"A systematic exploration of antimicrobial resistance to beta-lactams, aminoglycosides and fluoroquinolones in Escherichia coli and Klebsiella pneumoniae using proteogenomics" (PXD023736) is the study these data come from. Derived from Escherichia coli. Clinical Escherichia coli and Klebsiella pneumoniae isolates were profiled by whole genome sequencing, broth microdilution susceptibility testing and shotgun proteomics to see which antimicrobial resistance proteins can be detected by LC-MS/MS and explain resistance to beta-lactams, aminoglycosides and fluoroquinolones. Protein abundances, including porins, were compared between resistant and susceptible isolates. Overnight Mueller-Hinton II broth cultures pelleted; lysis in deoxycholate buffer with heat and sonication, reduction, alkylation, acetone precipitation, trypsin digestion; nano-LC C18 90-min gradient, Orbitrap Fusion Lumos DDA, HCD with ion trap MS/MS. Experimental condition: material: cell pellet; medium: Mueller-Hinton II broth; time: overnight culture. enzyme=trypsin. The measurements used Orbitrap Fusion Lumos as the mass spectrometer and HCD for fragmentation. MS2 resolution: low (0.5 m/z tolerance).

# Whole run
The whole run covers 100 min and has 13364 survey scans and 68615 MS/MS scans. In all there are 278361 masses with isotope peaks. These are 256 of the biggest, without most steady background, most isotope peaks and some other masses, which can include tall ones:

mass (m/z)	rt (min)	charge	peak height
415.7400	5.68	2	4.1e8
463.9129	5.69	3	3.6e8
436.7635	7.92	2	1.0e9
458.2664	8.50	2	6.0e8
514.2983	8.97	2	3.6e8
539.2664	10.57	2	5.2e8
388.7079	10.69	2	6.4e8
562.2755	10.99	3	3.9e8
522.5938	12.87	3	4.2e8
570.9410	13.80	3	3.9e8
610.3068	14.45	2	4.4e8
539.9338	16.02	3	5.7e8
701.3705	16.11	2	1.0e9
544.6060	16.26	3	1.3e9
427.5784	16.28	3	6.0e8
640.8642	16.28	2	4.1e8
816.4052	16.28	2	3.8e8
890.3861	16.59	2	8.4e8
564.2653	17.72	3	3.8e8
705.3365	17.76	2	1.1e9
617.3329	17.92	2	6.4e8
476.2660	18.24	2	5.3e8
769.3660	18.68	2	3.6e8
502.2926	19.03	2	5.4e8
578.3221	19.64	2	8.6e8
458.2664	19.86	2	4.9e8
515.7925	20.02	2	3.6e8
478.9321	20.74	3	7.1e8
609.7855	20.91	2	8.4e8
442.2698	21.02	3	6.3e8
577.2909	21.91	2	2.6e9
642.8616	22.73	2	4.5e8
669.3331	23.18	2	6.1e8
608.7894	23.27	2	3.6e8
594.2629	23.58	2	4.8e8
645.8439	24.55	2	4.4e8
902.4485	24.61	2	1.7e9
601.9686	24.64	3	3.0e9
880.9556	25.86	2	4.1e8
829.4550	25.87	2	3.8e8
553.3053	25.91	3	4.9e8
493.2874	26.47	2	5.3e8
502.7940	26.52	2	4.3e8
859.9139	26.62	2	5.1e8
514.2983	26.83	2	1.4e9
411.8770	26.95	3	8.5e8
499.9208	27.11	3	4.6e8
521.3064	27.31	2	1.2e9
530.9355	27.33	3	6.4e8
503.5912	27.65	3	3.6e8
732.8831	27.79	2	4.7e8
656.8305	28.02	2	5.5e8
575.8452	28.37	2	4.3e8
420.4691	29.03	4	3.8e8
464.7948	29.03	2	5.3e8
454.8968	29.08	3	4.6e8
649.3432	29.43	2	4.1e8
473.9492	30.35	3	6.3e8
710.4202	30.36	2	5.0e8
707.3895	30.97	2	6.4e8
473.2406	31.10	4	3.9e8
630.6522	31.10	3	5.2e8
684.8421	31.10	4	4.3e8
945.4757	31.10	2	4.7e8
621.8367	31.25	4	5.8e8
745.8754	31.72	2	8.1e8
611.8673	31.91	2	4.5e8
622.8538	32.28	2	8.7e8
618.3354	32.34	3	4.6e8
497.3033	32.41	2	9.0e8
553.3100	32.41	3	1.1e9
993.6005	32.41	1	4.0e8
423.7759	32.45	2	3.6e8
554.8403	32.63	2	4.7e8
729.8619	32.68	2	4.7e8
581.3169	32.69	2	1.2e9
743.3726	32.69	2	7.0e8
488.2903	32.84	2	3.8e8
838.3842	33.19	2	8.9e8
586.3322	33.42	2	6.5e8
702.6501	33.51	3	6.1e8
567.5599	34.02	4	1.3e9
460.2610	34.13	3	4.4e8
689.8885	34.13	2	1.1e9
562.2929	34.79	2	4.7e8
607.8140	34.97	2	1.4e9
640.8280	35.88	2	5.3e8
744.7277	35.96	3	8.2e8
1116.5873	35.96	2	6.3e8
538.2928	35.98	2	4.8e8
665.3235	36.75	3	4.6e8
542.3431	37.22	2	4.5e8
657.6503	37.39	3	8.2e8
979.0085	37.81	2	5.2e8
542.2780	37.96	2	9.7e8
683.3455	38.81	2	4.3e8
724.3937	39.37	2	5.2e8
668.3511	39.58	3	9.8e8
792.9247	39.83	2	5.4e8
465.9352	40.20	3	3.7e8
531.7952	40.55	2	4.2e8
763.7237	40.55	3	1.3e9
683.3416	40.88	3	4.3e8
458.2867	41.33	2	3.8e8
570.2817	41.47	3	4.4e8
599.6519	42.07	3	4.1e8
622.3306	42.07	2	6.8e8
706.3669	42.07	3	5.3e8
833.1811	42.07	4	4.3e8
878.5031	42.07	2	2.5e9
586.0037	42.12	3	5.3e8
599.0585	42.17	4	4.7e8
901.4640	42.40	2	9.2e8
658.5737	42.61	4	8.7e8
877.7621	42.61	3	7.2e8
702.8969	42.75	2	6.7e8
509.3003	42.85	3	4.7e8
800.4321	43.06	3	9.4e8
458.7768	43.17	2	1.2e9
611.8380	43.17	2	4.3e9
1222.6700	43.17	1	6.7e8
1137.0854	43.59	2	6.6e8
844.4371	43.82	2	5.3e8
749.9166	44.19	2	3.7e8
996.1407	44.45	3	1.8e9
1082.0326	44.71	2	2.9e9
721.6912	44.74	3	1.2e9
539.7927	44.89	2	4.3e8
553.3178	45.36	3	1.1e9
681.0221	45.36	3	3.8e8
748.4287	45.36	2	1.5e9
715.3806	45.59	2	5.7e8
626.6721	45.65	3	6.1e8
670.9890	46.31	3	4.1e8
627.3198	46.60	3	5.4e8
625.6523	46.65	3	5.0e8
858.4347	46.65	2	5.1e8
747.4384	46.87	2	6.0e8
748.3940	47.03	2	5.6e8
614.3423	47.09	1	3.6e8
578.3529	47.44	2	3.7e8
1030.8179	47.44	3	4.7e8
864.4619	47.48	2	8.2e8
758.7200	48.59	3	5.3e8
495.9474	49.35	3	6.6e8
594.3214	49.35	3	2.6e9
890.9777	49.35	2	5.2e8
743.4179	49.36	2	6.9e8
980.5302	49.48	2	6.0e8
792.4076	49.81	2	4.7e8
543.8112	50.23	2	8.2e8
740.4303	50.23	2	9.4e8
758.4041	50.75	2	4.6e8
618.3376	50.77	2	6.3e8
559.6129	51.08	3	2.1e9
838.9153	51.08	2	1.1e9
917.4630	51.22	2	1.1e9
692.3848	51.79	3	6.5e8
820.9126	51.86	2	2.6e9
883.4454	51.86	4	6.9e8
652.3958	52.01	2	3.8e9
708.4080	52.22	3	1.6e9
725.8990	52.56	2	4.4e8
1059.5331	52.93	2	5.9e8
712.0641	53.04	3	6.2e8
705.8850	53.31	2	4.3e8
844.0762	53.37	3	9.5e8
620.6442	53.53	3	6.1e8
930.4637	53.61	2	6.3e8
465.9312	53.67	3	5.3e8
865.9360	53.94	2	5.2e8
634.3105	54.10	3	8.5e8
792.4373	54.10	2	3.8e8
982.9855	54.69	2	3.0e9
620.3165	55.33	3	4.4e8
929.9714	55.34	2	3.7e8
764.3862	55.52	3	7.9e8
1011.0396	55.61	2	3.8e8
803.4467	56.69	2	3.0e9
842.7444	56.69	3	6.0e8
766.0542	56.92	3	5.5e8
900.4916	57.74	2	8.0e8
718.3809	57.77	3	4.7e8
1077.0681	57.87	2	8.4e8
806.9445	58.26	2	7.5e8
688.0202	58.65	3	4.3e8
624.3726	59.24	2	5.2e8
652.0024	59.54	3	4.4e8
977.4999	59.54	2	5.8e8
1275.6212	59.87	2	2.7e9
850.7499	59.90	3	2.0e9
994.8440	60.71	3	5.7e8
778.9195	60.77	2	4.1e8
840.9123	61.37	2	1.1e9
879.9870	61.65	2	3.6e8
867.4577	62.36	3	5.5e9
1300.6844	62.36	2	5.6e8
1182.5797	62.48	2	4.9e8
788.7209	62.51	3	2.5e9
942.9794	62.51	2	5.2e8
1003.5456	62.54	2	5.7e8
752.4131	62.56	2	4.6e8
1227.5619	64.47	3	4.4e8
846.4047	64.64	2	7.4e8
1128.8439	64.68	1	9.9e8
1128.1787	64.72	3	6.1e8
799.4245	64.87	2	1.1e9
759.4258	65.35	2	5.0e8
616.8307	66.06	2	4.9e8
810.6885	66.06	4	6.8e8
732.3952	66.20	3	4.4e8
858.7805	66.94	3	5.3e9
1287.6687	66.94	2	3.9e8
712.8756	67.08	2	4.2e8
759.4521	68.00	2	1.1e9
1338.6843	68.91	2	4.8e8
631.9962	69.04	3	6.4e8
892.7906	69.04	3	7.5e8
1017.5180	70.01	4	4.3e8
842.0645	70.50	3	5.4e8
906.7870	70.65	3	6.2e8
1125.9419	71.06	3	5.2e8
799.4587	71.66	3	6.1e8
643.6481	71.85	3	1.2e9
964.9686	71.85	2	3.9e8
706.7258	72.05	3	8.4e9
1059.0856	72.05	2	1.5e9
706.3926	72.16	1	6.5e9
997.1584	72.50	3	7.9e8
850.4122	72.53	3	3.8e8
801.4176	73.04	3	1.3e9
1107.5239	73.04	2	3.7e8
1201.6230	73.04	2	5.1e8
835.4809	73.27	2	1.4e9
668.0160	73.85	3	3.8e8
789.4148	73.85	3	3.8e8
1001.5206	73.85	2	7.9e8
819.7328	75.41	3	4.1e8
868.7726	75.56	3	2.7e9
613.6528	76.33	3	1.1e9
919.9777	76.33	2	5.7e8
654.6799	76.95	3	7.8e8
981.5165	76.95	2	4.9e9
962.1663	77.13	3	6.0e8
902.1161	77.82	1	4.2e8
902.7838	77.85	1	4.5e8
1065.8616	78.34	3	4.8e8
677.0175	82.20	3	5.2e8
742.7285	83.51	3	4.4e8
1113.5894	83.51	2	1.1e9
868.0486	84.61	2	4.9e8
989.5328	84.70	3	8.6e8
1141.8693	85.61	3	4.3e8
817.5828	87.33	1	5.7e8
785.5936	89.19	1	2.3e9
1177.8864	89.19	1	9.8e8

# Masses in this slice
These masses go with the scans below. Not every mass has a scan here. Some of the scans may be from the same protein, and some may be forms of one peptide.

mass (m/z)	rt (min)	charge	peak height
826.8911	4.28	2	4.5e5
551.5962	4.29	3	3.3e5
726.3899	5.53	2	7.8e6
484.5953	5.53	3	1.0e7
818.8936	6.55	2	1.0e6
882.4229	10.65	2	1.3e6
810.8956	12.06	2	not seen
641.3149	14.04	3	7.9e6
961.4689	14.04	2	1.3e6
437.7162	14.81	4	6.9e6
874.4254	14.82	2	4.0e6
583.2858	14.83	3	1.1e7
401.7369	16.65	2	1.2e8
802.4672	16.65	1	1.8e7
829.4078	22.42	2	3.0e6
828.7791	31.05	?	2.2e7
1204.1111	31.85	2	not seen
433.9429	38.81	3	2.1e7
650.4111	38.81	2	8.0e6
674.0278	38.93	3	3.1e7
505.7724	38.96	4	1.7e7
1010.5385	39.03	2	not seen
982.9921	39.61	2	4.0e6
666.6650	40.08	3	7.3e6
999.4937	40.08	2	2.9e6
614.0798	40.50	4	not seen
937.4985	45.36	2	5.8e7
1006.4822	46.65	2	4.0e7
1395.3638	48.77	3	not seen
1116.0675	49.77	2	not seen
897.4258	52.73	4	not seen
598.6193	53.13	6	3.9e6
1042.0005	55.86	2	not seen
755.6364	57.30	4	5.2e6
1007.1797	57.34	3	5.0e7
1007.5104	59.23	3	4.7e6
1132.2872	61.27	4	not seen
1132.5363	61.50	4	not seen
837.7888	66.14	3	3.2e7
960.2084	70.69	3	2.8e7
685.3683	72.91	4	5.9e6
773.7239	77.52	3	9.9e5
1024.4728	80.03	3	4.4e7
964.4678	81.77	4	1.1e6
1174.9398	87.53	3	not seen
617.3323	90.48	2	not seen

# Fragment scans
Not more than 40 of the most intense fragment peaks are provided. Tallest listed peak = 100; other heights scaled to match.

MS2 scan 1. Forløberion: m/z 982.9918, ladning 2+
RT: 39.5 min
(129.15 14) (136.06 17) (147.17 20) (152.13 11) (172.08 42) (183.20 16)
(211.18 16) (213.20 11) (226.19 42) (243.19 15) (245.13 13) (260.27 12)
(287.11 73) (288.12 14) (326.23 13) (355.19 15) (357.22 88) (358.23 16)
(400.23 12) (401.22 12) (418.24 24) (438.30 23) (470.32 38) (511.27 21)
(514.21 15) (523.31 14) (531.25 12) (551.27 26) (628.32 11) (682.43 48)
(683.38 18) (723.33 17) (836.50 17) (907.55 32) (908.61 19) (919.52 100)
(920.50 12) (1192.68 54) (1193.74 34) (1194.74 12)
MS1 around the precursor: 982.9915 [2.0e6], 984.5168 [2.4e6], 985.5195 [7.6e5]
Best hit: NGDMLNQPSTPQPDIPLK
Probability correct: 99%
Also possible: none close
From: Uncharacterized protein YhhA (yhhA, P0ADX7)
Fragment matches: y1-18 at 129.15, y1 at 147.17, b2 at 172.08, y2-17 at 243.19, y2 at 260.27, b3 at 287.11, y3 at 357.22, y3+i at 358.23, b4-18 at 400.23, b4-17 at 401.22, b4 at 418.24, y4 at 470.32, b5-17 at 514.21, b5 at 531.25, b6-17 at 628.32, y6 at 682.43, y6+i at 683.38, y8 at 907.55, y8+i at 908.61, y11 at 1192.68, y11+i at 1193.74

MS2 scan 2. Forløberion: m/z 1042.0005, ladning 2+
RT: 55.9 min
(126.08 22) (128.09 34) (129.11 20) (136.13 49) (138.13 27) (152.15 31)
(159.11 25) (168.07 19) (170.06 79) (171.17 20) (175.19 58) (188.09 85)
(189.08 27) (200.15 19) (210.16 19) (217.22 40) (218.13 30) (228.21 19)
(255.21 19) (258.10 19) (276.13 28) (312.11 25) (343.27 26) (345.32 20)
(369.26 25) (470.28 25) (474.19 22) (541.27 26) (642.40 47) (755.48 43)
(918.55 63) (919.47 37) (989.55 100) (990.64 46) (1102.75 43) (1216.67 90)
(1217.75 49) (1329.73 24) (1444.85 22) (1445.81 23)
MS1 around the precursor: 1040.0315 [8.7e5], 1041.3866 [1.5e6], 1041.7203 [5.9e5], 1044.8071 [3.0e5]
Best hit: SGMSEFDINIAYLTATGHR
Probability correct: 99%
Also possible: none close
From: Xaa-Pro dipeptidase (pepQ, P21165)
Fragment matches: Imm-Y at 136.13, y1 at 175.19, b3-18 at 258.10, b3 at 276.13, y2 at 312.11, y3 at 369.26, y4 at 470.28, b5-18 at 474.19, y5 at 541.27, y6 at 642.40, y7 at 755.48, y8 at 918.55, y8+i at 919.47, y9 at 989.55, y9+i at 990.64, y10 at 1102.75, y11 at 1216.67, y11+i at 1217.75, y12 at 1329.73, y13 at 1444.85, y13+i at 1445.81

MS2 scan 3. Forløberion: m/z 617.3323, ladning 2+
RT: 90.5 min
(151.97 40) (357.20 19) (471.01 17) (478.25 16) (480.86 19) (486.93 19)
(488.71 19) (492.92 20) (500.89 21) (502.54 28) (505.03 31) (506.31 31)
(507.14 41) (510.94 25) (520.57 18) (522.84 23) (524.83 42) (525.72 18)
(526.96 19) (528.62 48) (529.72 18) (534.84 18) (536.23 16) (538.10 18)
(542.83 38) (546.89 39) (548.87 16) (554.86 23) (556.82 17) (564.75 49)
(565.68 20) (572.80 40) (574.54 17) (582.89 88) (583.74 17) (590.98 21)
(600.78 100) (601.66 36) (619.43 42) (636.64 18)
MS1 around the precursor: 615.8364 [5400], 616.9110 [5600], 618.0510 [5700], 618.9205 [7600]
Best hit: not identified

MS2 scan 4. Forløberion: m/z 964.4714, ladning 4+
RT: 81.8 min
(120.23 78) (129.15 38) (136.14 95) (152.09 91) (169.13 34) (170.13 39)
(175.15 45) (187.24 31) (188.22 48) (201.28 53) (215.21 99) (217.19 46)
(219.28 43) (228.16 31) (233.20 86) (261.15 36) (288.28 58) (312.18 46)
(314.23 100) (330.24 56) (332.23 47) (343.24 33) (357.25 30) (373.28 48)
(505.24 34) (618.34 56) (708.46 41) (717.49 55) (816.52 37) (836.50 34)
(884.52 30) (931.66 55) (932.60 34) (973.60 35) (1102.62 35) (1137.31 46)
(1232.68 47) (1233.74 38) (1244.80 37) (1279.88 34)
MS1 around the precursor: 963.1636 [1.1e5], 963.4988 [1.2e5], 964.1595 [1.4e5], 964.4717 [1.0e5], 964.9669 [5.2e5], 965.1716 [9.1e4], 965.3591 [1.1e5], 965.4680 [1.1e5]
Best hit: MTVFITDLNDFATINEVYKQFFDEHQATYPTR
Probability correct: 90%
Also possible: none close
From: Putative reactive intermediate deaminase TdcF (tdcF, P0AGL2)
Fragment matches: Imm-F at 120.23, Imm-Y at 136.14, y1 at 175.15, y3^2 at 187.24, b2 at 233.20, b3-18 at 314.23, b3 at 332.23, y3 at 373.28, y6 at 708.46, y7 at 836.50, y14^2 at 884.52, y8 at 973.60, y9 at 1102.62, y18^2 at 1137.31, y21^2 at 1279.88

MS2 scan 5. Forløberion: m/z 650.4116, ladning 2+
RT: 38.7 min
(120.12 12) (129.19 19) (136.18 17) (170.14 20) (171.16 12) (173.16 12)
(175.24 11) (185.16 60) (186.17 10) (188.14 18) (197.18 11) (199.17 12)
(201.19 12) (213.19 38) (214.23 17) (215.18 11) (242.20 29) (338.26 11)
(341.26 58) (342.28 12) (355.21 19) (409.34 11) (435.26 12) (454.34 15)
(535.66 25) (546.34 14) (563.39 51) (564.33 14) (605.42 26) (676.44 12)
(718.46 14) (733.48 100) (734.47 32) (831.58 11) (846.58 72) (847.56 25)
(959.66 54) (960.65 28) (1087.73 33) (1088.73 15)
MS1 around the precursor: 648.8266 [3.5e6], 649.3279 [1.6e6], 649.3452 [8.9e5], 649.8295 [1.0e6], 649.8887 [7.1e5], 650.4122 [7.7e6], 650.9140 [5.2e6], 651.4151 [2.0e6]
Best hit: VLQLLGLPYRK
Probability correct: 99%
Also possible: none close
From: Serine--tRNA ligase (serS, P0A8L3)
Fragment matches: y1-18 at 129.19, Imm-Y at 136.18, a2 at 185.16, b2 at 213.19, b3 at 341.26, b4 at 454.34, y4-17 at 546.34, y4 at 563.39, y4+i at 564.33, y5 at 676.44, y6 at 733.48, y6+i at 734.47, y7 at 846.58, y7+i at 847.56, y8 at 959.66, y8+i at 960.65, y9 at 1087.73, y9+i at 1088.73

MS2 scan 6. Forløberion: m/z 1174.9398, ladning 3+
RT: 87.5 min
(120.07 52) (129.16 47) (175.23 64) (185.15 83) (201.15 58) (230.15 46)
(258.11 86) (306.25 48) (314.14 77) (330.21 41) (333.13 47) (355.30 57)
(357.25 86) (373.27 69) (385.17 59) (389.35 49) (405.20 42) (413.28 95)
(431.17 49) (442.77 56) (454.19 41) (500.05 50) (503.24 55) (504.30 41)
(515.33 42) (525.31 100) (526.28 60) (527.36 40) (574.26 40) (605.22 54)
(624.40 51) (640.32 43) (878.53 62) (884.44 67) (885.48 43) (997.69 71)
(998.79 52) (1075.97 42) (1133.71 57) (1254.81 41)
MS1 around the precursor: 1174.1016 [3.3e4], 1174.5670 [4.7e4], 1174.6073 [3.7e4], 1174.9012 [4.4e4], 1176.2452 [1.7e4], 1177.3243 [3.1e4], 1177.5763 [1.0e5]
Best hit: unidentified

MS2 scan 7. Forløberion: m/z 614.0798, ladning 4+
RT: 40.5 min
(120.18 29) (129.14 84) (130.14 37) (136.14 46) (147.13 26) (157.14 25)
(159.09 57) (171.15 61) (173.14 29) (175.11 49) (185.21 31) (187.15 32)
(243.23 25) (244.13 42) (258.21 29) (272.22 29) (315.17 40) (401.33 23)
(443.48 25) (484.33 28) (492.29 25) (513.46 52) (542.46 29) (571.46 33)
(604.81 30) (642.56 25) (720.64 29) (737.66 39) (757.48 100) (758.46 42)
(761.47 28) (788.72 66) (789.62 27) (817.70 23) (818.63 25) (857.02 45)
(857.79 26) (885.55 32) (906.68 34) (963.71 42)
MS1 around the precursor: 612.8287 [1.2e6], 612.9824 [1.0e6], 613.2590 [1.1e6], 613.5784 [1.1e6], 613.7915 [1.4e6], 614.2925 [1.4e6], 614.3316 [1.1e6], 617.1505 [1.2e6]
Best hit: GWIKGTPQDGGWIGWMIKPLGR
Probability correct: 75%
Also possible: none close
From: Regulator (molR_D, Q8X7E3), if the peptide is right
Fragment matches: y1-18 at 157.14, Imm-W at 159.09, y3^2 at 173.14, y1 at 175.11, b4^2 at 243.23, b2 at 244.13, b9^2 at 492.29, b5 at 542.46, b12^2 at 642.56, y20^3 at 737.66

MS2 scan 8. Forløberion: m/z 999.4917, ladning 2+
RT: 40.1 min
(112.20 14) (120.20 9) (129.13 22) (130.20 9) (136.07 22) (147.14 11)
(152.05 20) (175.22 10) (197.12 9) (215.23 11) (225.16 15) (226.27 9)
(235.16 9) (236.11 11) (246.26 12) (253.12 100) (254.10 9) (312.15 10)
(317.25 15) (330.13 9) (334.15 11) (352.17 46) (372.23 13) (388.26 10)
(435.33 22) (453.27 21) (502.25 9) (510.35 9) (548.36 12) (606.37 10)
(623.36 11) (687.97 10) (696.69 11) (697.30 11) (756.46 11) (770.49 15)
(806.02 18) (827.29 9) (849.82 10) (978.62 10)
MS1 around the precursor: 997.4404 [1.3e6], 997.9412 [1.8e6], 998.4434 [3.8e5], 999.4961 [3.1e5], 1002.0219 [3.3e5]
Best hit: DHVTLGEMHSGLDFAAAVK
Probability correct: 99%
Also possible: none close
From: Serine--tRNA ligase (serS, P0A8L3)
Fragment matches: Imm-F at 120.20, y1-18 at 129.13, y1 at 147.14, a2 at 225.16, b2-18 at 235.16, y2 at 246.26, b2 at 253.12, y3 at 317.25, b3-18 at 334.15, b3 at 352.17, y4 at 388.26, b4 at 453.27, b5-18 at 548.36, y6 at 606.37, b6 at 623.36, b14^2 at 770.49, b15^2 at 806.02, y10 at 978.62

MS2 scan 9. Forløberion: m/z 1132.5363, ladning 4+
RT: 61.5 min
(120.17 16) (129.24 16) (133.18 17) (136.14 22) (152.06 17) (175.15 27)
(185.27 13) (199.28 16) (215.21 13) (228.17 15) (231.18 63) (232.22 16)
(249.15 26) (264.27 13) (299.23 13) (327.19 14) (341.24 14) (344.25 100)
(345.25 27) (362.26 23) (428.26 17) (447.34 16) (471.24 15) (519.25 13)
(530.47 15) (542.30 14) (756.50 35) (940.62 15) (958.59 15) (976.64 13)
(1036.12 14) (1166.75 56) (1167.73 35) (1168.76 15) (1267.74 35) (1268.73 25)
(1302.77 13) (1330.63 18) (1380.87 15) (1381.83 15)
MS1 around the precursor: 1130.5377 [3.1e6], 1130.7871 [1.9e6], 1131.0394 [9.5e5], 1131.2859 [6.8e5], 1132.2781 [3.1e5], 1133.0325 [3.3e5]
Best hit: FTLLPTC[Carbamidomethyl]C[Carbamidomethyl]LGNC[Carbamidomethyl]DKGPNMM[Oxidation]IDEDTHAHLTPEAIPELLER with an M+2 precursor
Probability correct: 45%
Also possible: FTLLPTC[Carbamidomethyl]C[Carbamidomethyl]LGNC[Carbamidomethyl]DKGPNM[Oxidation]MIDEDTHAHLTPEAIPELLER with an M+2 precursor, 40%
From: NADH-quinone oxidoreductase subunit E (nuoE, P0AFD1)
Fragment matches for the leading candidate: Imm-F at 120.17, y1 at 175.15, b2-18 at 231.18, b2 at 249.15, b3-18 at 344.25, b3 at 362.26, a4 at 447.34, y4 at 530.47, y6 at 756.50, y8 at 940.62, y18^2 at 1036.12, y10 at 1166.75, y10+i at 1167.73, y11 at 1267.74, y11+i at 1268.73, y12 at 1380.87, y12+i at 1381.83

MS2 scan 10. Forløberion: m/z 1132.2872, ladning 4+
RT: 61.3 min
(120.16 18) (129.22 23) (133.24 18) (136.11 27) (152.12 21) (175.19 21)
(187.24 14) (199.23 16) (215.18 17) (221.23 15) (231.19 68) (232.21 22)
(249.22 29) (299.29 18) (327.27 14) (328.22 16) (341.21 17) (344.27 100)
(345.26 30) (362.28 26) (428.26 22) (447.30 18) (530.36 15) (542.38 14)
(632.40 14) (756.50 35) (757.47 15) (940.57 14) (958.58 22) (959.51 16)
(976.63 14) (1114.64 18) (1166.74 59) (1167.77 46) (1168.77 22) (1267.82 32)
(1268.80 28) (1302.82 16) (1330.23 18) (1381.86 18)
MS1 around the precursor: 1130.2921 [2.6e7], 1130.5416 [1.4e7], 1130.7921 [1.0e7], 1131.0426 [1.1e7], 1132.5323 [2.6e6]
Best hit: FTLLPTC[Carbamidomethyl]C[Carbamidomethyl]LGNC[Carbamidomethyl]DKGPNMM[Oxidation]IDEDTHAHLTPEAIPELLER with an M+1 precursor
Probability correct: 30%
Also possible: FTLLPTC[Carbamidomethyl]C[Carbamidomethyl]LGNC[Carbamidomethyl]DKGPNM[Oxidation]MIDEDTHAHLTPEAIPELLER with an M+1 precursor, 25%
From: NADH-quinone oxidoreductase subunit E (nuoE, P0AFD1), if the peptide is right
Fragment matches for the leading candidate: Imm-F at 120.16, y1 at 175.19, a2 at 221.23, b2-18 at 231.19, b2 at 249.22, b3-18 at 344.27, b3 at 362.28, y4 at 530.36, y6 at 756.50, y6+i at 757.47, y8 at 940.57, y10 at 1166.74, y10+i at 1167.77, y11 at 1267.82, y11+i at 1268.80

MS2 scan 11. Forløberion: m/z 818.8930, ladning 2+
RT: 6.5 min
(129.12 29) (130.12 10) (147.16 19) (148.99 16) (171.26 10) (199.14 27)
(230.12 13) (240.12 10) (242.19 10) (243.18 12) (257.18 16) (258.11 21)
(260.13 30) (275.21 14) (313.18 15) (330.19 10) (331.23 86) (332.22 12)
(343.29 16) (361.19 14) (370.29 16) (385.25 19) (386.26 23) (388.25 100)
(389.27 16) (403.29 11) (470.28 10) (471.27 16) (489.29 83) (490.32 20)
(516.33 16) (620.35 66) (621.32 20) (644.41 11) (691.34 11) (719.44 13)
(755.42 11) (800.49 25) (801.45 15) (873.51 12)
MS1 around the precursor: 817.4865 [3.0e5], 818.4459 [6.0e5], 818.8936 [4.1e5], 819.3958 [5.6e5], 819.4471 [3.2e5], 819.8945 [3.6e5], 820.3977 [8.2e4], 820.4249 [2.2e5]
Best hit: MQTQM[Oxidation]QTQQIQQK
Probability correct: 99%
Also possible: none close
From: Uncharacterized protein YhhA (yhhA, P0ADX7)
Fragment matches: y1-18 at 129.12, y1 at 147.16, b2-18 at 242.19, b2-17 at 243.18, y2-18 at 257.18, b2 at 260.13, y2 at 275.21, b3 at 361.19, y3-18 at 385.25, y3-17 at 386.26, y3 at 403.29, b4-18 at 471.27, b4 at 489.29, b4+i at 490.32, y4 at 516.33, y5 at 644.41, y6-17 at 755.42, y7 at 873.51

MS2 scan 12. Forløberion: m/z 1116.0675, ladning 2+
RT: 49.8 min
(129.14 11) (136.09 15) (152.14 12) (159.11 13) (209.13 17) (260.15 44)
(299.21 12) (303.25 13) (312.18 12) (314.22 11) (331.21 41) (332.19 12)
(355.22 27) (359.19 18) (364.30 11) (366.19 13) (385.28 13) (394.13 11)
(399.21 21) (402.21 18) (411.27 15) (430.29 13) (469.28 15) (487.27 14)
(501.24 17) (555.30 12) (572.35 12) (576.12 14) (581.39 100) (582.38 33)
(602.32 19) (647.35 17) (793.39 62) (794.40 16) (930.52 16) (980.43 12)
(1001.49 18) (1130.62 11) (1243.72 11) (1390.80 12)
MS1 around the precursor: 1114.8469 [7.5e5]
Best hit: AGMAVGLAGLFIEAHPDPEHAK
Probability correct: 99%
Also possible: none close
From: 2-dehydro-3-deoxyphosphooctonate aldolase (kdsA, Q8XDE7)
Fragment matches: b2 at 129.14, b3 at 260.15, a4 at 303.25, b4 at 331.21, y3 at 355.22, a5 at 402.21, b5 at 430.29, b6-18 at 469.28, b6 at 487.27, a7 at 572.35, y5 at 581.39, y5+i at 582.38, y7 at 793.39, y7+i at 794.40, y8 at 930.52, y9 at 1001.49, y10 at 1130.62, y11 at 1243.72, y12 at 1390.80

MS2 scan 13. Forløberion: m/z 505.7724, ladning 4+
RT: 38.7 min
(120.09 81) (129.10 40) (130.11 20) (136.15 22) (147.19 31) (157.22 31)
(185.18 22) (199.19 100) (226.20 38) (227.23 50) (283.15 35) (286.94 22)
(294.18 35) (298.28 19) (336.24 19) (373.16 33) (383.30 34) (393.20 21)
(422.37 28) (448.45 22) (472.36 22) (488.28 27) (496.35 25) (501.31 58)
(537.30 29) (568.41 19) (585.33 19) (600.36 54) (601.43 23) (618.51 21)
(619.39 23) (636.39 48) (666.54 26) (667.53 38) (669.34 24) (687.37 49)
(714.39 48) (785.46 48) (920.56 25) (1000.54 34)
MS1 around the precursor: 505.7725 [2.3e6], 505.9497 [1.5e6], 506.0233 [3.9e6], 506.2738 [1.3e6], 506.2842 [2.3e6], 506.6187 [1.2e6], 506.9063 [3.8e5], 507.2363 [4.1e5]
Best hit: KPQFVSPGQMGNIVDKFK
Probability correct: 99%
Also possible: none close
From: 2-dehydro-3-deoxyphosphooctonate aldolase (kdsA, Q8XDE7)
Fragment matches: Imm-F at 120.09, y1-18 at 129.10, y1 at 147.19, b2 at 226.20, y2 at 294.18, b3-18 at 336.24, b7^2 at 393.20, y3 at 422.37, b4 at 501.31, y4 at 537.30, b5 at 600.36, b5+i at 601.43, y5 at 636.39, y12^2 at 667.53, b6-18 at 669.34, b6 at 687.37, y8 at 920.56

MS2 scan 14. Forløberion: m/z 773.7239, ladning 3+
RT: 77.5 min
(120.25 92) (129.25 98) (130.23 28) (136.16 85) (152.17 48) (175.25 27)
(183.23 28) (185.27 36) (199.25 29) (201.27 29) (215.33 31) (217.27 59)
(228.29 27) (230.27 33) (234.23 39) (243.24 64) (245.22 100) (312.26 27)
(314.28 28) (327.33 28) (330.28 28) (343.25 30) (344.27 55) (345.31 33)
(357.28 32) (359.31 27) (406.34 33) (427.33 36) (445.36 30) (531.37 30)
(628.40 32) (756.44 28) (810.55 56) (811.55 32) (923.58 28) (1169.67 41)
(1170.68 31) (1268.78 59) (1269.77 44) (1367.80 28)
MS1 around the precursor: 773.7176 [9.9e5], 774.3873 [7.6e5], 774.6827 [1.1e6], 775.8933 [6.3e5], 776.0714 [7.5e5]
Best hit: GANFGYDNLVVDMLGFSIMKK
Probability correct: 90%
Also possible: none close
From: 2-dehydro-3-deoxyphosphooctonate aldolase (kdsA, Q8XDE7)
Fragment matches: Imm-F at 120.25, b2 at 129.25, Imm-Y at 136.16, b3 at 243.24, y3 at 406.34, y7 at 810.55, y7+i at 811.55, y8 at 923.58, y10 at 1169.67, y10+i at 1170.68, y11 at 1268.78, y11+i at 1269.77, y12 at 1367.80

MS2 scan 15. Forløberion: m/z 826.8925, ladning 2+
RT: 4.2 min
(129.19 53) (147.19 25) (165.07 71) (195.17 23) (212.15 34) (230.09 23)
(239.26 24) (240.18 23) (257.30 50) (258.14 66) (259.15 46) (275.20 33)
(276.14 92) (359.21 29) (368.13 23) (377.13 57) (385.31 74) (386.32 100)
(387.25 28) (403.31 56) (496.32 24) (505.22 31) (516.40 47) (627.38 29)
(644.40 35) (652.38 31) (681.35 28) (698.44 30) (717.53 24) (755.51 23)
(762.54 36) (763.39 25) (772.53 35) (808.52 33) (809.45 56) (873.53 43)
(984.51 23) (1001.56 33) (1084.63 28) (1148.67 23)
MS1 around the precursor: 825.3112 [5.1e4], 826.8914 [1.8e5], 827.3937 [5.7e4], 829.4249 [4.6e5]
Compared with scan 11, this peptide measures about 16.00 Da heavier. Shared peaks include scan 11's y1, y2, y3, y4, y5 and y7. Shifted by that mass: that scan's b2 to 276.14, b3 to 377.13, b4 to 505.22.
Best hit: M[Oxidation]QTQM[Oxidation]QTQQIQQK
Probability correct: 99%
Also possible: none close
From: Uncharacterized protein YhhA (yhhA, P0ADX7)
Fragment matches: y1-18 at 129.19, y1 at 147.19, y2-18 at 257.30, b2-18 at 258.14, y2 at 275.20, b2 at 276.14, b3-18 at 359.21, b3 at 377.13, y3-18 at 385.31, y3 at 403.31, b4 at 505.22, y4 at 516.40, y5-17 at 627.38, y5 at 644.40, b5 at 652.38, y6-17 at 755.51, y6 at 772.53, y7 at 873.53, y8-17 at 984.51, y8 at 1001.56, y9 at 1148.67

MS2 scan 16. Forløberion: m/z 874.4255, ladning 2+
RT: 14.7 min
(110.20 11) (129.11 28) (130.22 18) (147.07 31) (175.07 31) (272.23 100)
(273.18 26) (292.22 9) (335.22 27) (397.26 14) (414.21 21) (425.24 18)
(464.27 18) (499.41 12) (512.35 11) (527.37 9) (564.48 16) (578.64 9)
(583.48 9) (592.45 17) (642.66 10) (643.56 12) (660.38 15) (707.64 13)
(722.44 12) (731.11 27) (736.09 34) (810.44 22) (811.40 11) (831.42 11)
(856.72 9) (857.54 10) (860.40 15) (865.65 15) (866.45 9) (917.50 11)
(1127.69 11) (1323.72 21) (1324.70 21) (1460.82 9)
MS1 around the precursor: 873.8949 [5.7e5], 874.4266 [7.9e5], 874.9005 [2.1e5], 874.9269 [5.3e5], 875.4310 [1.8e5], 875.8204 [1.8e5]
Best hit: SSIHSYRGPGLEEGMK
Probability correct: 99%
Also possible: none close
From: 2-dehydro-3-deoxyphosphooctonate aldolase (kdsA, Q8XDE7)
Fragment matches: Imm-H at 110.20, y1-18 at 129.11, a2 or y1 at 147.07, b2 at 175.07, y3 at 335.22, a4 at 397.26, b4 at 425.24, y4 at 464.27, b5 at 512.35, b13^2 at 707.64, y13^2 at 731.11, b14^2 at 736.09, b7 at 831.42, y8 at 860.40, prec-18^2 at 865.65, y9 at 917.50, y12 at 1323.72, y12+i at 1324.70, y13 at 1460.82

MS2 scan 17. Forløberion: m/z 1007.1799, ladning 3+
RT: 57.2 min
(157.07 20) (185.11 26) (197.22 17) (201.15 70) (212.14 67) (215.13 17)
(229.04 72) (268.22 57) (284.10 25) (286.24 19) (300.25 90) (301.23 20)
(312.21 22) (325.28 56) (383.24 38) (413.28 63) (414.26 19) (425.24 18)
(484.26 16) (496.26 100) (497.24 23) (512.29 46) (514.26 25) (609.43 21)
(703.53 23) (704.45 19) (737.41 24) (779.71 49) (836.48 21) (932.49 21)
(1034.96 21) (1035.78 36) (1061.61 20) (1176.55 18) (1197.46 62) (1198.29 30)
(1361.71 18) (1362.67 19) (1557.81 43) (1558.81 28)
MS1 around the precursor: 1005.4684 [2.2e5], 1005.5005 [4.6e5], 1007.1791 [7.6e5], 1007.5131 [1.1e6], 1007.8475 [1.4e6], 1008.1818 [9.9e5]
Best hit: DIALTIPNLPADEVPVGKDENDNVEVSR
Probability correct: 90%
Also possible: none close
From: Serine--tRNA ligase (serS, P0A8L3)
Fragment matches: y1-18 at 157.07, a2 at 201.15, b2 at 229.04, b3 at 300.25, b4 at 413.28, b4+i at 414.26, b5-18 at 496.26, b5-18+i at 497.24, b5 at 514.26, b6-18 at 609.43, y6 at 703.53, y14^2 at 779.71, y23^3 at 836.48, y8 at 932.49, y19^2 at 1034.96, y9 at 1061.61, y10 at 1176.55, y22^2 at 1197.46, y12 at 1361.71, y12+i at 1362.67, y14 at 1557.81, y14+i at 1558.81

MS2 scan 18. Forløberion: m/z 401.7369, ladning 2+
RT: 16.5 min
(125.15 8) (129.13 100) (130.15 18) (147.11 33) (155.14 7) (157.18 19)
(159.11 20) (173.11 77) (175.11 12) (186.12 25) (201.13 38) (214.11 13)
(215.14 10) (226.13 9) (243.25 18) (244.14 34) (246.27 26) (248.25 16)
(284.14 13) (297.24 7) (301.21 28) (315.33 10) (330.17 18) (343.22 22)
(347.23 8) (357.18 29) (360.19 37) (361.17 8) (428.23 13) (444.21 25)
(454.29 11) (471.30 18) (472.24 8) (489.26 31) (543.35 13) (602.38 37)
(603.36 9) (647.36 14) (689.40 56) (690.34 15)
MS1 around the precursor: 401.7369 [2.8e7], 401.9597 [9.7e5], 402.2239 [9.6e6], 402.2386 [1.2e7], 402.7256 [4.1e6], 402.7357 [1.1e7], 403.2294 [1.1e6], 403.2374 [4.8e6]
Best hit: LSLENVK
Probability correct: 99%
Also possible: none close
From: Putative reactive intermediate deaminase TdcF (tdcF, P0AGL2)
Fragment matches: y1-18 at 129.13, y1 at 147.11, a2 at 173.11, b2 at 201.13, y2 at 246.27, b3-17 at 297.24, y3-17 at 343.22, y3 at 360.19, y3+i at 361.17, y4-18 at 471.30, y4 at 489.26, y5 at 602.38, y5+i at 603.36, y6 at 689.40, y6+i at 690.34

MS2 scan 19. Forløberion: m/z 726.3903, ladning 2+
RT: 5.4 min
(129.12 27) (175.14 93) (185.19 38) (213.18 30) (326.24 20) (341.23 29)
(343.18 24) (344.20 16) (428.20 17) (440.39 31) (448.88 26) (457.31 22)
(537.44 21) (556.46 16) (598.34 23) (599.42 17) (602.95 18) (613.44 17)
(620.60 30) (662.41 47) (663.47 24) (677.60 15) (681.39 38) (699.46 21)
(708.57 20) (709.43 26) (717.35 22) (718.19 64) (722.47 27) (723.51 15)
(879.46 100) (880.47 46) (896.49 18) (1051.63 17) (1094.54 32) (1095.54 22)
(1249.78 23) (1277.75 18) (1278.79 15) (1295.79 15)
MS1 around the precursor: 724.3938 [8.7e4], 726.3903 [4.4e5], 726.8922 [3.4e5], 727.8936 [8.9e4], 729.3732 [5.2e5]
Best hit: VLQSQPGERNPAR
Probability correct: 99%
Also possible: none close
From: Uncharacterized protein YhhA (yhhA, P0ADX7)
Fragment matches: y1 at 175.14, a2 at 185.19, b2 at 213.18, y3-17 at 326.24, b3 at 341.23, y3 at 343.18, b4 at 428.20, y8^2 at 448.88, y4 at 457.31, b5 or y10^2 at 556.46, y5 at 613.44, y11^2 at 620.60, prec-18^2 at 717.35, y8-17 at 879.46, y8-17+i at 880.47, y8 at 896.49, y10-17 at 1094.54, y10-17+i at 1095.54, b12 at 1277.75, b12+i at 1278.79

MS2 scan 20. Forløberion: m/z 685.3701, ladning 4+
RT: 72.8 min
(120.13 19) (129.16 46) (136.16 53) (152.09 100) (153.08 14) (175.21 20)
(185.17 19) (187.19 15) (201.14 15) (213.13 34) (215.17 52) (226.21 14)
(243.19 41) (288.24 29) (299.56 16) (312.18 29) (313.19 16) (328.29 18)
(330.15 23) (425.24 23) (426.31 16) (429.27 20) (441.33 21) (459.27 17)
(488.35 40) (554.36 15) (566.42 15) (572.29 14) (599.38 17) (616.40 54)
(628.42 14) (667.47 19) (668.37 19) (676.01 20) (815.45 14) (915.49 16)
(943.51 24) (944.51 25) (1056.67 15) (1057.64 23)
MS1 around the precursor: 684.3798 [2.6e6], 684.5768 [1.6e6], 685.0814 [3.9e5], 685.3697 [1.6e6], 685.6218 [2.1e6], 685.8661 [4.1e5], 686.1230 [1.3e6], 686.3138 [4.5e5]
Best hit: LEVNKLGEELDAAKAELDALQAEIR
Probability correct: 90%
Also possible: none close
From: Serine--tRNA ligase (serS, P0A8L3)
Fragment matches: y1 at 175.21, a2 at 215.17, b2 at 243.19, y2 at 288.24, y4 at 488.35, b5-18 at 566.42, y5-17 at 599.38, y5 at 616.40, y8 at 915.49

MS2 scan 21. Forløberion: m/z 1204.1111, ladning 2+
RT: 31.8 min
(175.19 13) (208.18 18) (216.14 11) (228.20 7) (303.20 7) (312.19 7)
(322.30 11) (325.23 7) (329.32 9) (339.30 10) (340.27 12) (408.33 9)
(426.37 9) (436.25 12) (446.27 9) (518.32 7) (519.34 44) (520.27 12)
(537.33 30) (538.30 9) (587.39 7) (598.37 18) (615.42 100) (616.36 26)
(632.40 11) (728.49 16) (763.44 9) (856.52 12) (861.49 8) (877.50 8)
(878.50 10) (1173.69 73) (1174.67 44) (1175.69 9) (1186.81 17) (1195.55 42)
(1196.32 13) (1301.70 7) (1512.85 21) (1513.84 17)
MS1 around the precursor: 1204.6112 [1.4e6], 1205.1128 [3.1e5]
Best hit: QPINTLNNPNQPGYQIPSQQR
Probability correct: 99%
Also possible: none close
From: Uncharacterized protein YhhA (yhhA, P0ADX7)
Fragment matches: y1 at 175.19, b2-18 at 208.18, y2 at 303.20, b3-17 at 322.30, b3 at 339.30, b4-17 at 436.25, y4 at 518.32, b5-17 at 537.33, b5-17+i at 538.30, y10^2 at 587.39, y5-17 at 598.37, y5 at 615.42, y5+i at 616.36, y6 at 728.49, b7-18 at 763.44, y7 at 856.52, b8-18 at 877.50, b8-17 at 878.50, y10 at 1173.69, y10+i at 1174.67, prec-18^2 at 1195.55, y11 at 1301.70, y13 at 1512.85, y13+i at 1513.84

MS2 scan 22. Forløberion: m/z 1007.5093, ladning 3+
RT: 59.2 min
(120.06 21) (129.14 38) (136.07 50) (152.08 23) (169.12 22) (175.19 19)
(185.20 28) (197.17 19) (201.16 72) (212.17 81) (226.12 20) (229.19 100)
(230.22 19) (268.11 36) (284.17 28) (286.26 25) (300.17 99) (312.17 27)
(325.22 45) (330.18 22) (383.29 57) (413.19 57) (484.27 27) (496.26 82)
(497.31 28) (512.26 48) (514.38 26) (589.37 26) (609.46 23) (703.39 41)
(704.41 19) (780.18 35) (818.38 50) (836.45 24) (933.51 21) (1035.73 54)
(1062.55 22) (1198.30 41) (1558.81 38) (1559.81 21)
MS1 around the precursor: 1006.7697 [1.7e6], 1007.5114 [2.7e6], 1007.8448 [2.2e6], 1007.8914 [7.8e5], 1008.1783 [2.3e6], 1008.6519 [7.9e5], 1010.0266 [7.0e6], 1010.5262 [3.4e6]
Relative to scan 17, the neutral mass is about 0.99 Da heavier. Recurring here: scan 17's b2, b3, b4, b5, y6, y14^2 and y23^3.
Best hit: DIALTIPNLPADEVPVGKDEN[Deamidated]DNVEVSR
Probability correct: 85%
Also possible: none close
From: Serine--tRNA ligase (serS, P0A8L3)
Fragment matches: y1 at 175.19, a2 at 201.16, b2 at 229.19, b3 at 300.17, b4 at 413.19, b5-18 at 496.26, b5-18+i at 497.31, b5 at 514.38, y5 at 589.37, b6-18 at 609.46, y6 at 703.39, y6+i at 704.41, y14^2 at 780.18, y7 at 818.38, y23^3 at 836.45, y8 at 933.51, y19^2 at 1035.73, y9 at 1062.55, y14 at 1558.81

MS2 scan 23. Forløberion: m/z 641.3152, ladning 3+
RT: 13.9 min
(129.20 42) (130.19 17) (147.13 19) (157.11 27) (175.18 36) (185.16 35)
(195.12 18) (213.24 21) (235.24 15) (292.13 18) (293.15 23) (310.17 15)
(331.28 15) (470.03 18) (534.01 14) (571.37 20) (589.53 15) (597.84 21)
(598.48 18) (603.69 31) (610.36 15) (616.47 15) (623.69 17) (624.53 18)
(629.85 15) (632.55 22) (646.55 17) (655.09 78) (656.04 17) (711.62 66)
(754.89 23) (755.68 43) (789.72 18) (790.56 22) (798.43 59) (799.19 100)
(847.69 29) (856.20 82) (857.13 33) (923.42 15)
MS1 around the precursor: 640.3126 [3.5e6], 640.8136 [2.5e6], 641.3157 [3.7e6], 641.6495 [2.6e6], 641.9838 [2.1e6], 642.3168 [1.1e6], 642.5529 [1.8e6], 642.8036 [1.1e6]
Best hit: NPDSSLNQQHMLPERR
Probability correct: 99%
Also possible: none close
From: Uncharacterized protein YhhA (yhhA, P0ADX7)
Fragment matches: y1-18 at 157.11, y1 at 175.18, b2-17 at 195.12, b3-17 at 310.17, y2 at 331.28, y7^2 at 470.03, y8^2 at 534.01, y9^2 at 597.84, y15^3 at 603.69, y10^2 at 655.09, y11^2 at 711.62, y12^2 at 754.89, y13^2 at 798.43, y14^2 at 856.20

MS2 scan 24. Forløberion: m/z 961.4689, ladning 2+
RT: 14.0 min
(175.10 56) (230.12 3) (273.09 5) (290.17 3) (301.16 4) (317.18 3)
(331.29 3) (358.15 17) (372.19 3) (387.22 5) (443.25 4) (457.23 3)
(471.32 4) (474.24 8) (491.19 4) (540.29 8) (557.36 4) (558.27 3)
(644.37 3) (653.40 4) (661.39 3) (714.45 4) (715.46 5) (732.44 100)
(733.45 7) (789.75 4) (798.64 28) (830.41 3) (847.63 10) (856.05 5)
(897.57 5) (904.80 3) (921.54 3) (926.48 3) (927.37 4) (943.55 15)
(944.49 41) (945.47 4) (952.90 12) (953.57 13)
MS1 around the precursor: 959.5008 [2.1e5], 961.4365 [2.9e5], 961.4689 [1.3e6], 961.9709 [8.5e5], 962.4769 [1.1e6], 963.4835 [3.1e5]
The same neutral mass as scan 23, at another charge and at about the same time. Recurring here: scan 23's y1, y2, y13^2 and y14^2.
Best hit: NPDSSLNQQHMLPERR
Probability correct: 90%
Also possible: none close
From: Uncharacterized protein YhhA (yhhA, P0ADX7)
Fragment matches: y1 at 175.10, y2 at 331.29, y3-17 at 443.25, y4-17 at 540.29, y4 at 557.36, y5-17 at 653.40, y13^2 at 798.64, y14^2 at 856.05, y7-17 at 921.54

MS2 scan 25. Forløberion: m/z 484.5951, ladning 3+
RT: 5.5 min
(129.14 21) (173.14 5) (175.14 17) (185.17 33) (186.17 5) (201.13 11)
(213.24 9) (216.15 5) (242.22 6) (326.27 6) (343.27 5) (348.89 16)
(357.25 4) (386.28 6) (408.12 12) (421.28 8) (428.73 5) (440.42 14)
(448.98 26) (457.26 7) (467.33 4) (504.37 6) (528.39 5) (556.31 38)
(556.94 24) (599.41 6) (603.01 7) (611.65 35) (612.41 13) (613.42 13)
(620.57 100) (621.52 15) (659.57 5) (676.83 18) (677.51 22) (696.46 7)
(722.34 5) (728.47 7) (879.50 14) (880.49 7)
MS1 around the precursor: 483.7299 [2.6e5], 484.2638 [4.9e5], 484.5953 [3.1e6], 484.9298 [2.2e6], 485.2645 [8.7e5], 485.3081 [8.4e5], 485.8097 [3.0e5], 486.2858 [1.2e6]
Same neutral mass as scan 19, in a different charge state and at about the same time. Shared peaks include scan 19's b2, y1, y3, y4, y5, y8^2 and y11^2.
Best hit: VLQSQPGERNPAR
Probability correct: 99%
Also possible: none close
From: Uncharacterized protein YhhA (yhhA, P0ADX7)
Fragment matches: y1 at 175.14, a2 at 185.17, b2 at 213.24, y3-17 at 326.27, y3 at 343.27, y8^2 at 448.98, y4 at 457.26, a5 at 528.39, b5 or y10^2 at 556.31, y5 at 613.42, y11^2 at 620.57, y12^2 at 676.83, y8-17 at 879.50, y8-17+i at 880.49

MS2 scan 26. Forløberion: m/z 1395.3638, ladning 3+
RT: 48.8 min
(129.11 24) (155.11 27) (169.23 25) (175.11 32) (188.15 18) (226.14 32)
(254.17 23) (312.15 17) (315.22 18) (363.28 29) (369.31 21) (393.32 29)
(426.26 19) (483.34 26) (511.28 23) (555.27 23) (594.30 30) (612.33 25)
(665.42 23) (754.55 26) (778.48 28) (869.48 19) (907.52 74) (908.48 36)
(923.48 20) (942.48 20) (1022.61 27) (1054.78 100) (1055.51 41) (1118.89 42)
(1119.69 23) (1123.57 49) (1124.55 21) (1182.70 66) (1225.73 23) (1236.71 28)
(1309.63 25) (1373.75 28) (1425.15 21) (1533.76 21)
Best hit: no confident match

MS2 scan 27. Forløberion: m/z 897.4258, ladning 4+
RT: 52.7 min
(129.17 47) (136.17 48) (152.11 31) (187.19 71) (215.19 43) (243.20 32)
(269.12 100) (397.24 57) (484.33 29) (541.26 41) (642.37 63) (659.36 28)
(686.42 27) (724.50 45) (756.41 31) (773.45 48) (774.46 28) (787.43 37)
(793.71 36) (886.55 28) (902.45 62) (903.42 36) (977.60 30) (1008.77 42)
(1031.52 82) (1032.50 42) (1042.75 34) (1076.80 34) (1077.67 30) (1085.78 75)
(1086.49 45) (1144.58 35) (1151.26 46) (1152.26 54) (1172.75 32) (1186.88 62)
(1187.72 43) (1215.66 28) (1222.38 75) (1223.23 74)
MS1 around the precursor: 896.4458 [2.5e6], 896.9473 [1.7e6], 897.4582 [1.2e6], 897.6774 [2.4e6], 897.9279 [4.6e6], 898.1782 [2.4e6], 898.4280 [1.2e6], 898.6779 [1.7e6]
Best hit: MHQFDKVEMVQIVRPEDSMAALEEMTGHAEK
Probability correct: 99%
Also possible: none close
From: Serine--tRNA ligase (serS, P0A8L3)
Fragment matches: y1-18 at 129.17, b2 at 269.12, b3 at 397.24, y4 at 484.33, y5 at 541.26, y6 at 642.37, b5 at 659.36, y7 at 773.45, y7+i at 774.46, b6 at 787.43, b13^2 at 793.71, b7 at 886.55, y8 at 902.45, y8+i at 903.42, y9 at 1031.52, y9+i at 1032.50, b18^2 at 1085.78, y10 at 1144.58, b19^2 at 1151.26, b20^2 at 1186.88, y11 at 1215.66, b21^2 at 1222.38

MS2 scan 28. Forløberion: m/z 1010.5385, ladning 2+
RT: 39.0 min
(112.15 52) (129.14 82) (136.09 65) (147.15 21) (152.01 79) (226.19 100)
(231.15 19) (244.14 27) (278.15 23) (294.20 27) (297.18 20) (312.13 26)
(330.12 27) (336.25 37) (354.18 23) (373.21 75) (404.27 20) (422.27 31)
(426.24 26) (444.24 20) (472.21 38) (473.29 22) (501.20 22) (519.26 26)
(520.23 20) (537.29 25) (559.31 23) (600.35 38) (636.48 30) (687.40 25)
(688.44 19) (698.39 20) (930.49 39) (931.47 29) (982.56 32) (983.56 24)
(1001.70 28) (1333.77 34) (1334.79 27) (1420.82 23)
The same neutral mass as scan 13, in a different charge state and at about the same time. Shared peaks include that scan's b4, b5, b6, y1, y2, y3, y4 and y5.
Best hit: KPQFVSPGQMGNIVDKFK
Probability correct: 98%
Also possible: none close
From: 2-dehydro-3-deoxyphosphooctonate aldolase (kdsA, Q8XDE7)
Fragment matches: y1-18 at 129.14, y1 at 147.15, b2 at 226.19, y2 at 294.20, b3-18 at 336.25, b3 at 354.18, y3-18 at 404.27, y3 at 422.27, b4 at 501.20, y4-18 at 519.26, y4 at 537.29, b5 at 600.35, y5 at 636.48, b6 at 687.40, prec-18^2 at 1001.70, y12 at 1333.77, y12+i at 1334.79, y13 at 1420.82

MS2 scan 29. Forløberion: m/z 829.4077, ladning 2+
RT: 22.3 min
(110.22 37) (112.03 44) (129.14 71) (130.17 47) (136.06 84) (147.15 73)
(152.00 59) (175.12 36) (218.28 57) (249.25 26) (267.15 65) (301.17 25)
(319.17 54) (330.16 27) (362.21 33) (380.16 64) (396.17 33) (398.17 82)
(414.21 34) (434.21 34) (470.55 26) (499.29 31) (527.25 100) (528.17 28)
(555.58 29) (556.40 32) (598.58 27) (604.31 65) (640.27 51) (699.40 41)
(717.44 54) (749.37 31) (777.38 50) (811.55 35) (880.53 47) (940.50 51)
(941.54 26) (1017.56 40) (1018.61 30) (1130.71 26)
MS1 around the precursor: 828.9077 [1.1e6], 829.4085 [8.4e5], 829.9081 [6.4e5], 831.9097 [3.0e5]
Best hit: no peptide assigned

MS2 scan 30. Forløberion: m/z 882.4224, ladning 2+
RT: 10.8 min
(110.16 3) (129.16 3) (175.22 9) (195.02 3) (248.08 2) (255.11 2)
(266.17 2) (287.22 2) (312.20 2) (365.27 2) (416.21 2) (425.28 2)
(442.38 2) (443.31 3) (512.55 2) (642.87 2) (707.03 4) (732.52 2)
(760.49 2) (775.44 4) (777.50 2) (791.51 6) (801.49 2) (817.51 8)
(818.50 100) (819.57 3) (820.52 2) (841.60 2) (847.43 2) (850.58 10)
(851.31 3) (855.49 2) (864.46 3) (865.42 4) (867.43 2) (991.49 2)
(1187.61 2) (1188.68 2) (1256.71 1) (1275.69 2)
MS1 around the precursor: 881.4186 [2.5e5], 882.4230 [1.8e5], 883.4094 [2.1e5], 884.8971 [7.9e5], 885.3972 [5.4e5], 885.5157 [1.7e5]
Best hit: SSIHSYRGPGLEEGM[Oxidation]K
Probability correct: 90%
Also possible: none close
From: 2-dehydro-3-deoxyphosphooctonate aldolase (kdsA, Q8XDE7)
Fragment matches: Imm-H at 110.16, y1-18 at 129.16, b2 at 175.22, b4 at 425.28

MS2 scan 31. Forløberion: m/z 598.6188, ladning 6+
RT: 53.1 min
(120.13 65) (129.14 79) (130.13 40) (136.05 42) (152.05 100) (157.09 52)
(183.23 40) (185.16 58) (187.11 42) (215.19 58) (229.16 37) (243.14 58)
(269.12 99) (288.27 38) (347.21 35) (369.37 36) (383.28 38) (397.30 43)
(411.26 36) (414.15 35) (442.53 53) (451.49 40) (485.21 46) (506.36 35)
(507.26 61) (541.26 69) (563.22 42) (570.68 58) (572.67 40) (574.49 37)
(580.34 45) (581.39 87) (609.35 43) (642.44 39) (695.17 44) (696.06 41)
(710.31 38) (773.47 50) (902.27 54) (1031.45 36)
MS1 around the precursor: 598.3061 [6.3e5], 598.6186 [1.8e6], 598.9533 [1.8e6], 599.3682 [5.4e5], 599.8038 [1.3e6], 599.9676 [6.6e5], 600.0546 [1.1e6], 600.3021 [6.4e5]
The same neutral mass as scan 27, in a different charge state and at about the same time. Recurring here: scan 27's b2, b3, y5, y6, y7, y8 and y9.
Best hit: MHQFDKVEMVQIVRPEDSMAALEEMTGHAEK
Probability correct: 90%
Also possible: none close
From: Serine--tRNA ligase (serS, P0A8L3)
Fragment matches: Imm-F at 120.13, y1-18 at 129.14, b2 at 269.12, y3 at 347.21, b3 at 397.30, y5 at 541.26, y6 at 642.44, y7 at 773.47, y8 at 902.27, y9 at 1031.45

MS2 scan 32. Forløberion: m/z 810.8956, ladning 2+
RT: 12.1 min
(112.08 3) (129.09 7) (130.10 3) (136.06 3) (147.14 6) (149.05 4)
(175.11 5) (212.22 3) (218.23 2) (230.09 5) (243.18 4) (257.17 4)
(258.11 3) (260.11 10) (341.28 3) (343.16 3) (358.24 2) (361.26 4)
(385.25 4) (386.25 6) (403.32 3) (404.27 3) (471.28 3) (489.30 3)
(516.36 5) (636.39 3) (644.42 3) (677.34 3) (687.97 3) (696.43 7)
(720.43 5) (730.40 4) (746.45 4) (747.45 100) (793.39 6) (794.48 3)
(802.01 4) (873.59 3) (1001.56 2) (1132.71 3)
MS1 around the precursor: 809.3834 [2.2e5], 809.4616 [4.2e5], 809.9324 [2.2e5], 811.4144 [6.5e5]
Compared with scan 11, this peptide measures about 15.99 Da lighter. Shared peaks include that scan's b2, b3, b4, y1, y3, y4, y5 and y7.
Best hit: MQTQMQTQQIQQK
Probability correct: 99%
Also possible: none close
From: Uncharacterized protein YhhA (yhhA, P0ADX7)
Fragment matches: y1-18 at 129.09, y1 at 147.14, b2-17 at 243.18, y2-18 at 257.17, b2 at 260.11, b3-18 at 343.16, b3 at 361.26, y3-18 at 385.25, y3-17 at 386.25, y3 at 403.32, b4-18 at 471.28, b4 at 489.30, y4 at 516.36, y5 at 644.42, a6 at 720.43, b6-18 at 730.40, prec-18^2 at 802.01, y7 at 873.59, y8 at 1001.56, y9 at 1132.71

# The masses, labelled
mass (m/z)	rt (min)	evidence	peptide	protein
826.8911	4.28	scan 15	M[Oxidation]QTQM[Oxidation]QTQQIQQK	yhhA
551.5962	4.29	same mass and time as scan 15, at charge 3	M[Oxidation]QTQM[Oxidation]QTQQIQQK	yhhA
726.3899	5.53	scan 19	VLQSQPGERNPAR	yhhA
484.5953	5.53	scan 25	VLQSQPGERNPAR	yhhA
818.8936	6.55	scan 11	MQTQM[Oxidation]QTQQIQQK	yhhA
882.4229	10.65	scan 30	SSIHSYRGPGLEEGM[Oxidation]K	kdsA
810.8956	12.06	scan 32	MQTQMQTQQIQQK	yhhA
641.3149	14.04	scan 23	NPDSSLNQQHMLPERR	yhhA
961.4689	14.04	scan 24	NPDSSLNQQHMLPERR	yhhA
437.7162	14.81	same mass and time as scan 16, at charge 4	SSIHSYRGPGLEEGMK	kdsA
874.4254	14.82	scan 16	SSIHSYRGPGLEEGMK	kdsA
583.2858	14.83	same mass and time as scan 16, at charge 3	SSIHSYRGPGLEEGMK	kdsA
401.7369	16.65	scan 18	LSLENVK	tdcF
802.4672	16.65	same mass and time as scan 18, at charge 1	LSLENVK	tdcF
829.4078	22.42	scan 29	unknown	-
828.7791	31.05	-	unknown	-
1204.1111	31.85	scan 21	QPINTLNNPNQPGYQIPSQQR	yhhA
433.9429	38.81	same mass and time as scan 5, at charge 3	VLQLLGLPYRK	serS
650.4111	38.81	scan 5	VLQLLGLPYRK	serS
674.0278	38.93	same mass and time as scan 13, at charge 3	KPQFVSPGQMGNIVDKFK	kdsA
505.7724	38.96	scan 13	KPQFVSPGQMGNIVDKFK	kdsA
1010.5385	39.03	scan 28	KPQFVSPGQMGNIVDKFK	kdsA
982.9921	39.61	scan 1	NGDMLNQPSTPQPDIPLK	yhhA
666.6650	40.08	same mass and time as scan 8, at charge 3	DHVTLGEMHSGLDFAAAVK	serS
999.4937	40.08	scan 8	DHVTLGEMHSGLDFAAAVK	serS
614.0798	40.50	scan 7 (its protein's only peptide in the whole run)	GWIKGTPQDGGWIGWMIKPLGR (uncertain)	Regulator (Q8X7E3), if the peptide is right (rests on one peptide)
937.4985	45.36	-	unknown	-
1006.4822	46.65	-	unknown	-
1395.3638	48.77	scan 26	unknown	-
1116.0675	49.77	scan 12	AGMAVGLAGLFIEAHPDPEHAK	kdsA
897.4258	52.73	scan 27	MHQFDKVEMVQIVRPEDSMAALEEMTGHAEK	serS
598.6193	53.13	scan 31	MHQFDKVEMVQIVRPEDSMAALEEMTGHAEK	serS
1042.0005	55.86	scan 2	SGMSEFDINIAYLTATGHR	pepQ
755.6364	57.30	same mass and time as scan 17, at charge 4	DIALTIPNLPADEVPVGKDENDNVEVSR	serS
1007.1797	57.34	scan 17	DIALTIPNLPADEVPVGKDENDNVEVSR	serS
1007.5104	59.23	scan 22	DIALTIPNLPADEVPVGKDEN[Deamidated]DNVEVSR	serS
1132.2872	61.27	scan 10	FTLLPTC[Carbamidomethyl]C[Carbamidomethyl]LGNC[Carbamidomethyl]DKGPNMM[Oxidation]IDEDTHAHLTPEAIPELLER with an M+1 precursor (only a guess)	nuoE, if the peptide is right
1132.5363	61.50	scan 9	FTLLPTC[Carbamidomethyl]C[Carbamidomethyl]LGNC[Carbamidomethyl]DKGPNMM[Oxidation]IDEDTHAHLTPEAIPELLER with an M+2 precursor (site uncertain)	nuoE
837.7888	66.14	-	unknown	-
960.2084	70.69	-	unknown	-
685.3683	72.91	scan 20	LEVNKLGEELDAAKAELDALQAEIR	serS
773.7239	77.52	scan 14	GANFGYDNLVVDMLGFSIMKK	kdsA
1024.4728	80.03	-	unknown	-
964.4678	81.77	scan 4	MTVFITDLNDFATINEVYKQFFDEHQATYPTR	tdcF
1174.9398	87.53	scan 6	unknown	-
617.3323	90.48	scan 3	unknown	-

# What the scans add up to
- Scans 1, 11, 15, 19, 21, 23, 24, 25 and 32: 5 peptides of Uncharacterized protein YhhA (yhhA, P0ADX7). These scans cover residues 18-51, 80-92 and 109-142 of its 146 residues.
- Scans 4 and 18: 2 peptides of Putative reactive intermediate deaminase TdcF (tdcF, P0AGL2). These scans cover residues 52-58 and 74-105 of its 129 residues.
- Scans 5, 8, 17, 20, 22, 27 and 31: 5 peptides of Serine--tRNA ligase (serS, P0A8L3). These scans cover residues 73-125, 138-156 and 284-325 of its 430 residues.
- Scans 12, 13, 14, 16, 28 and 30: 4 peptides of 2-dehydro-3-deoxyphosphooctonate aldolase (kdsA, Q8XDE7). These scans cover residues 64-79, 139-156, 169-189 and 227-248 of its 284 residues.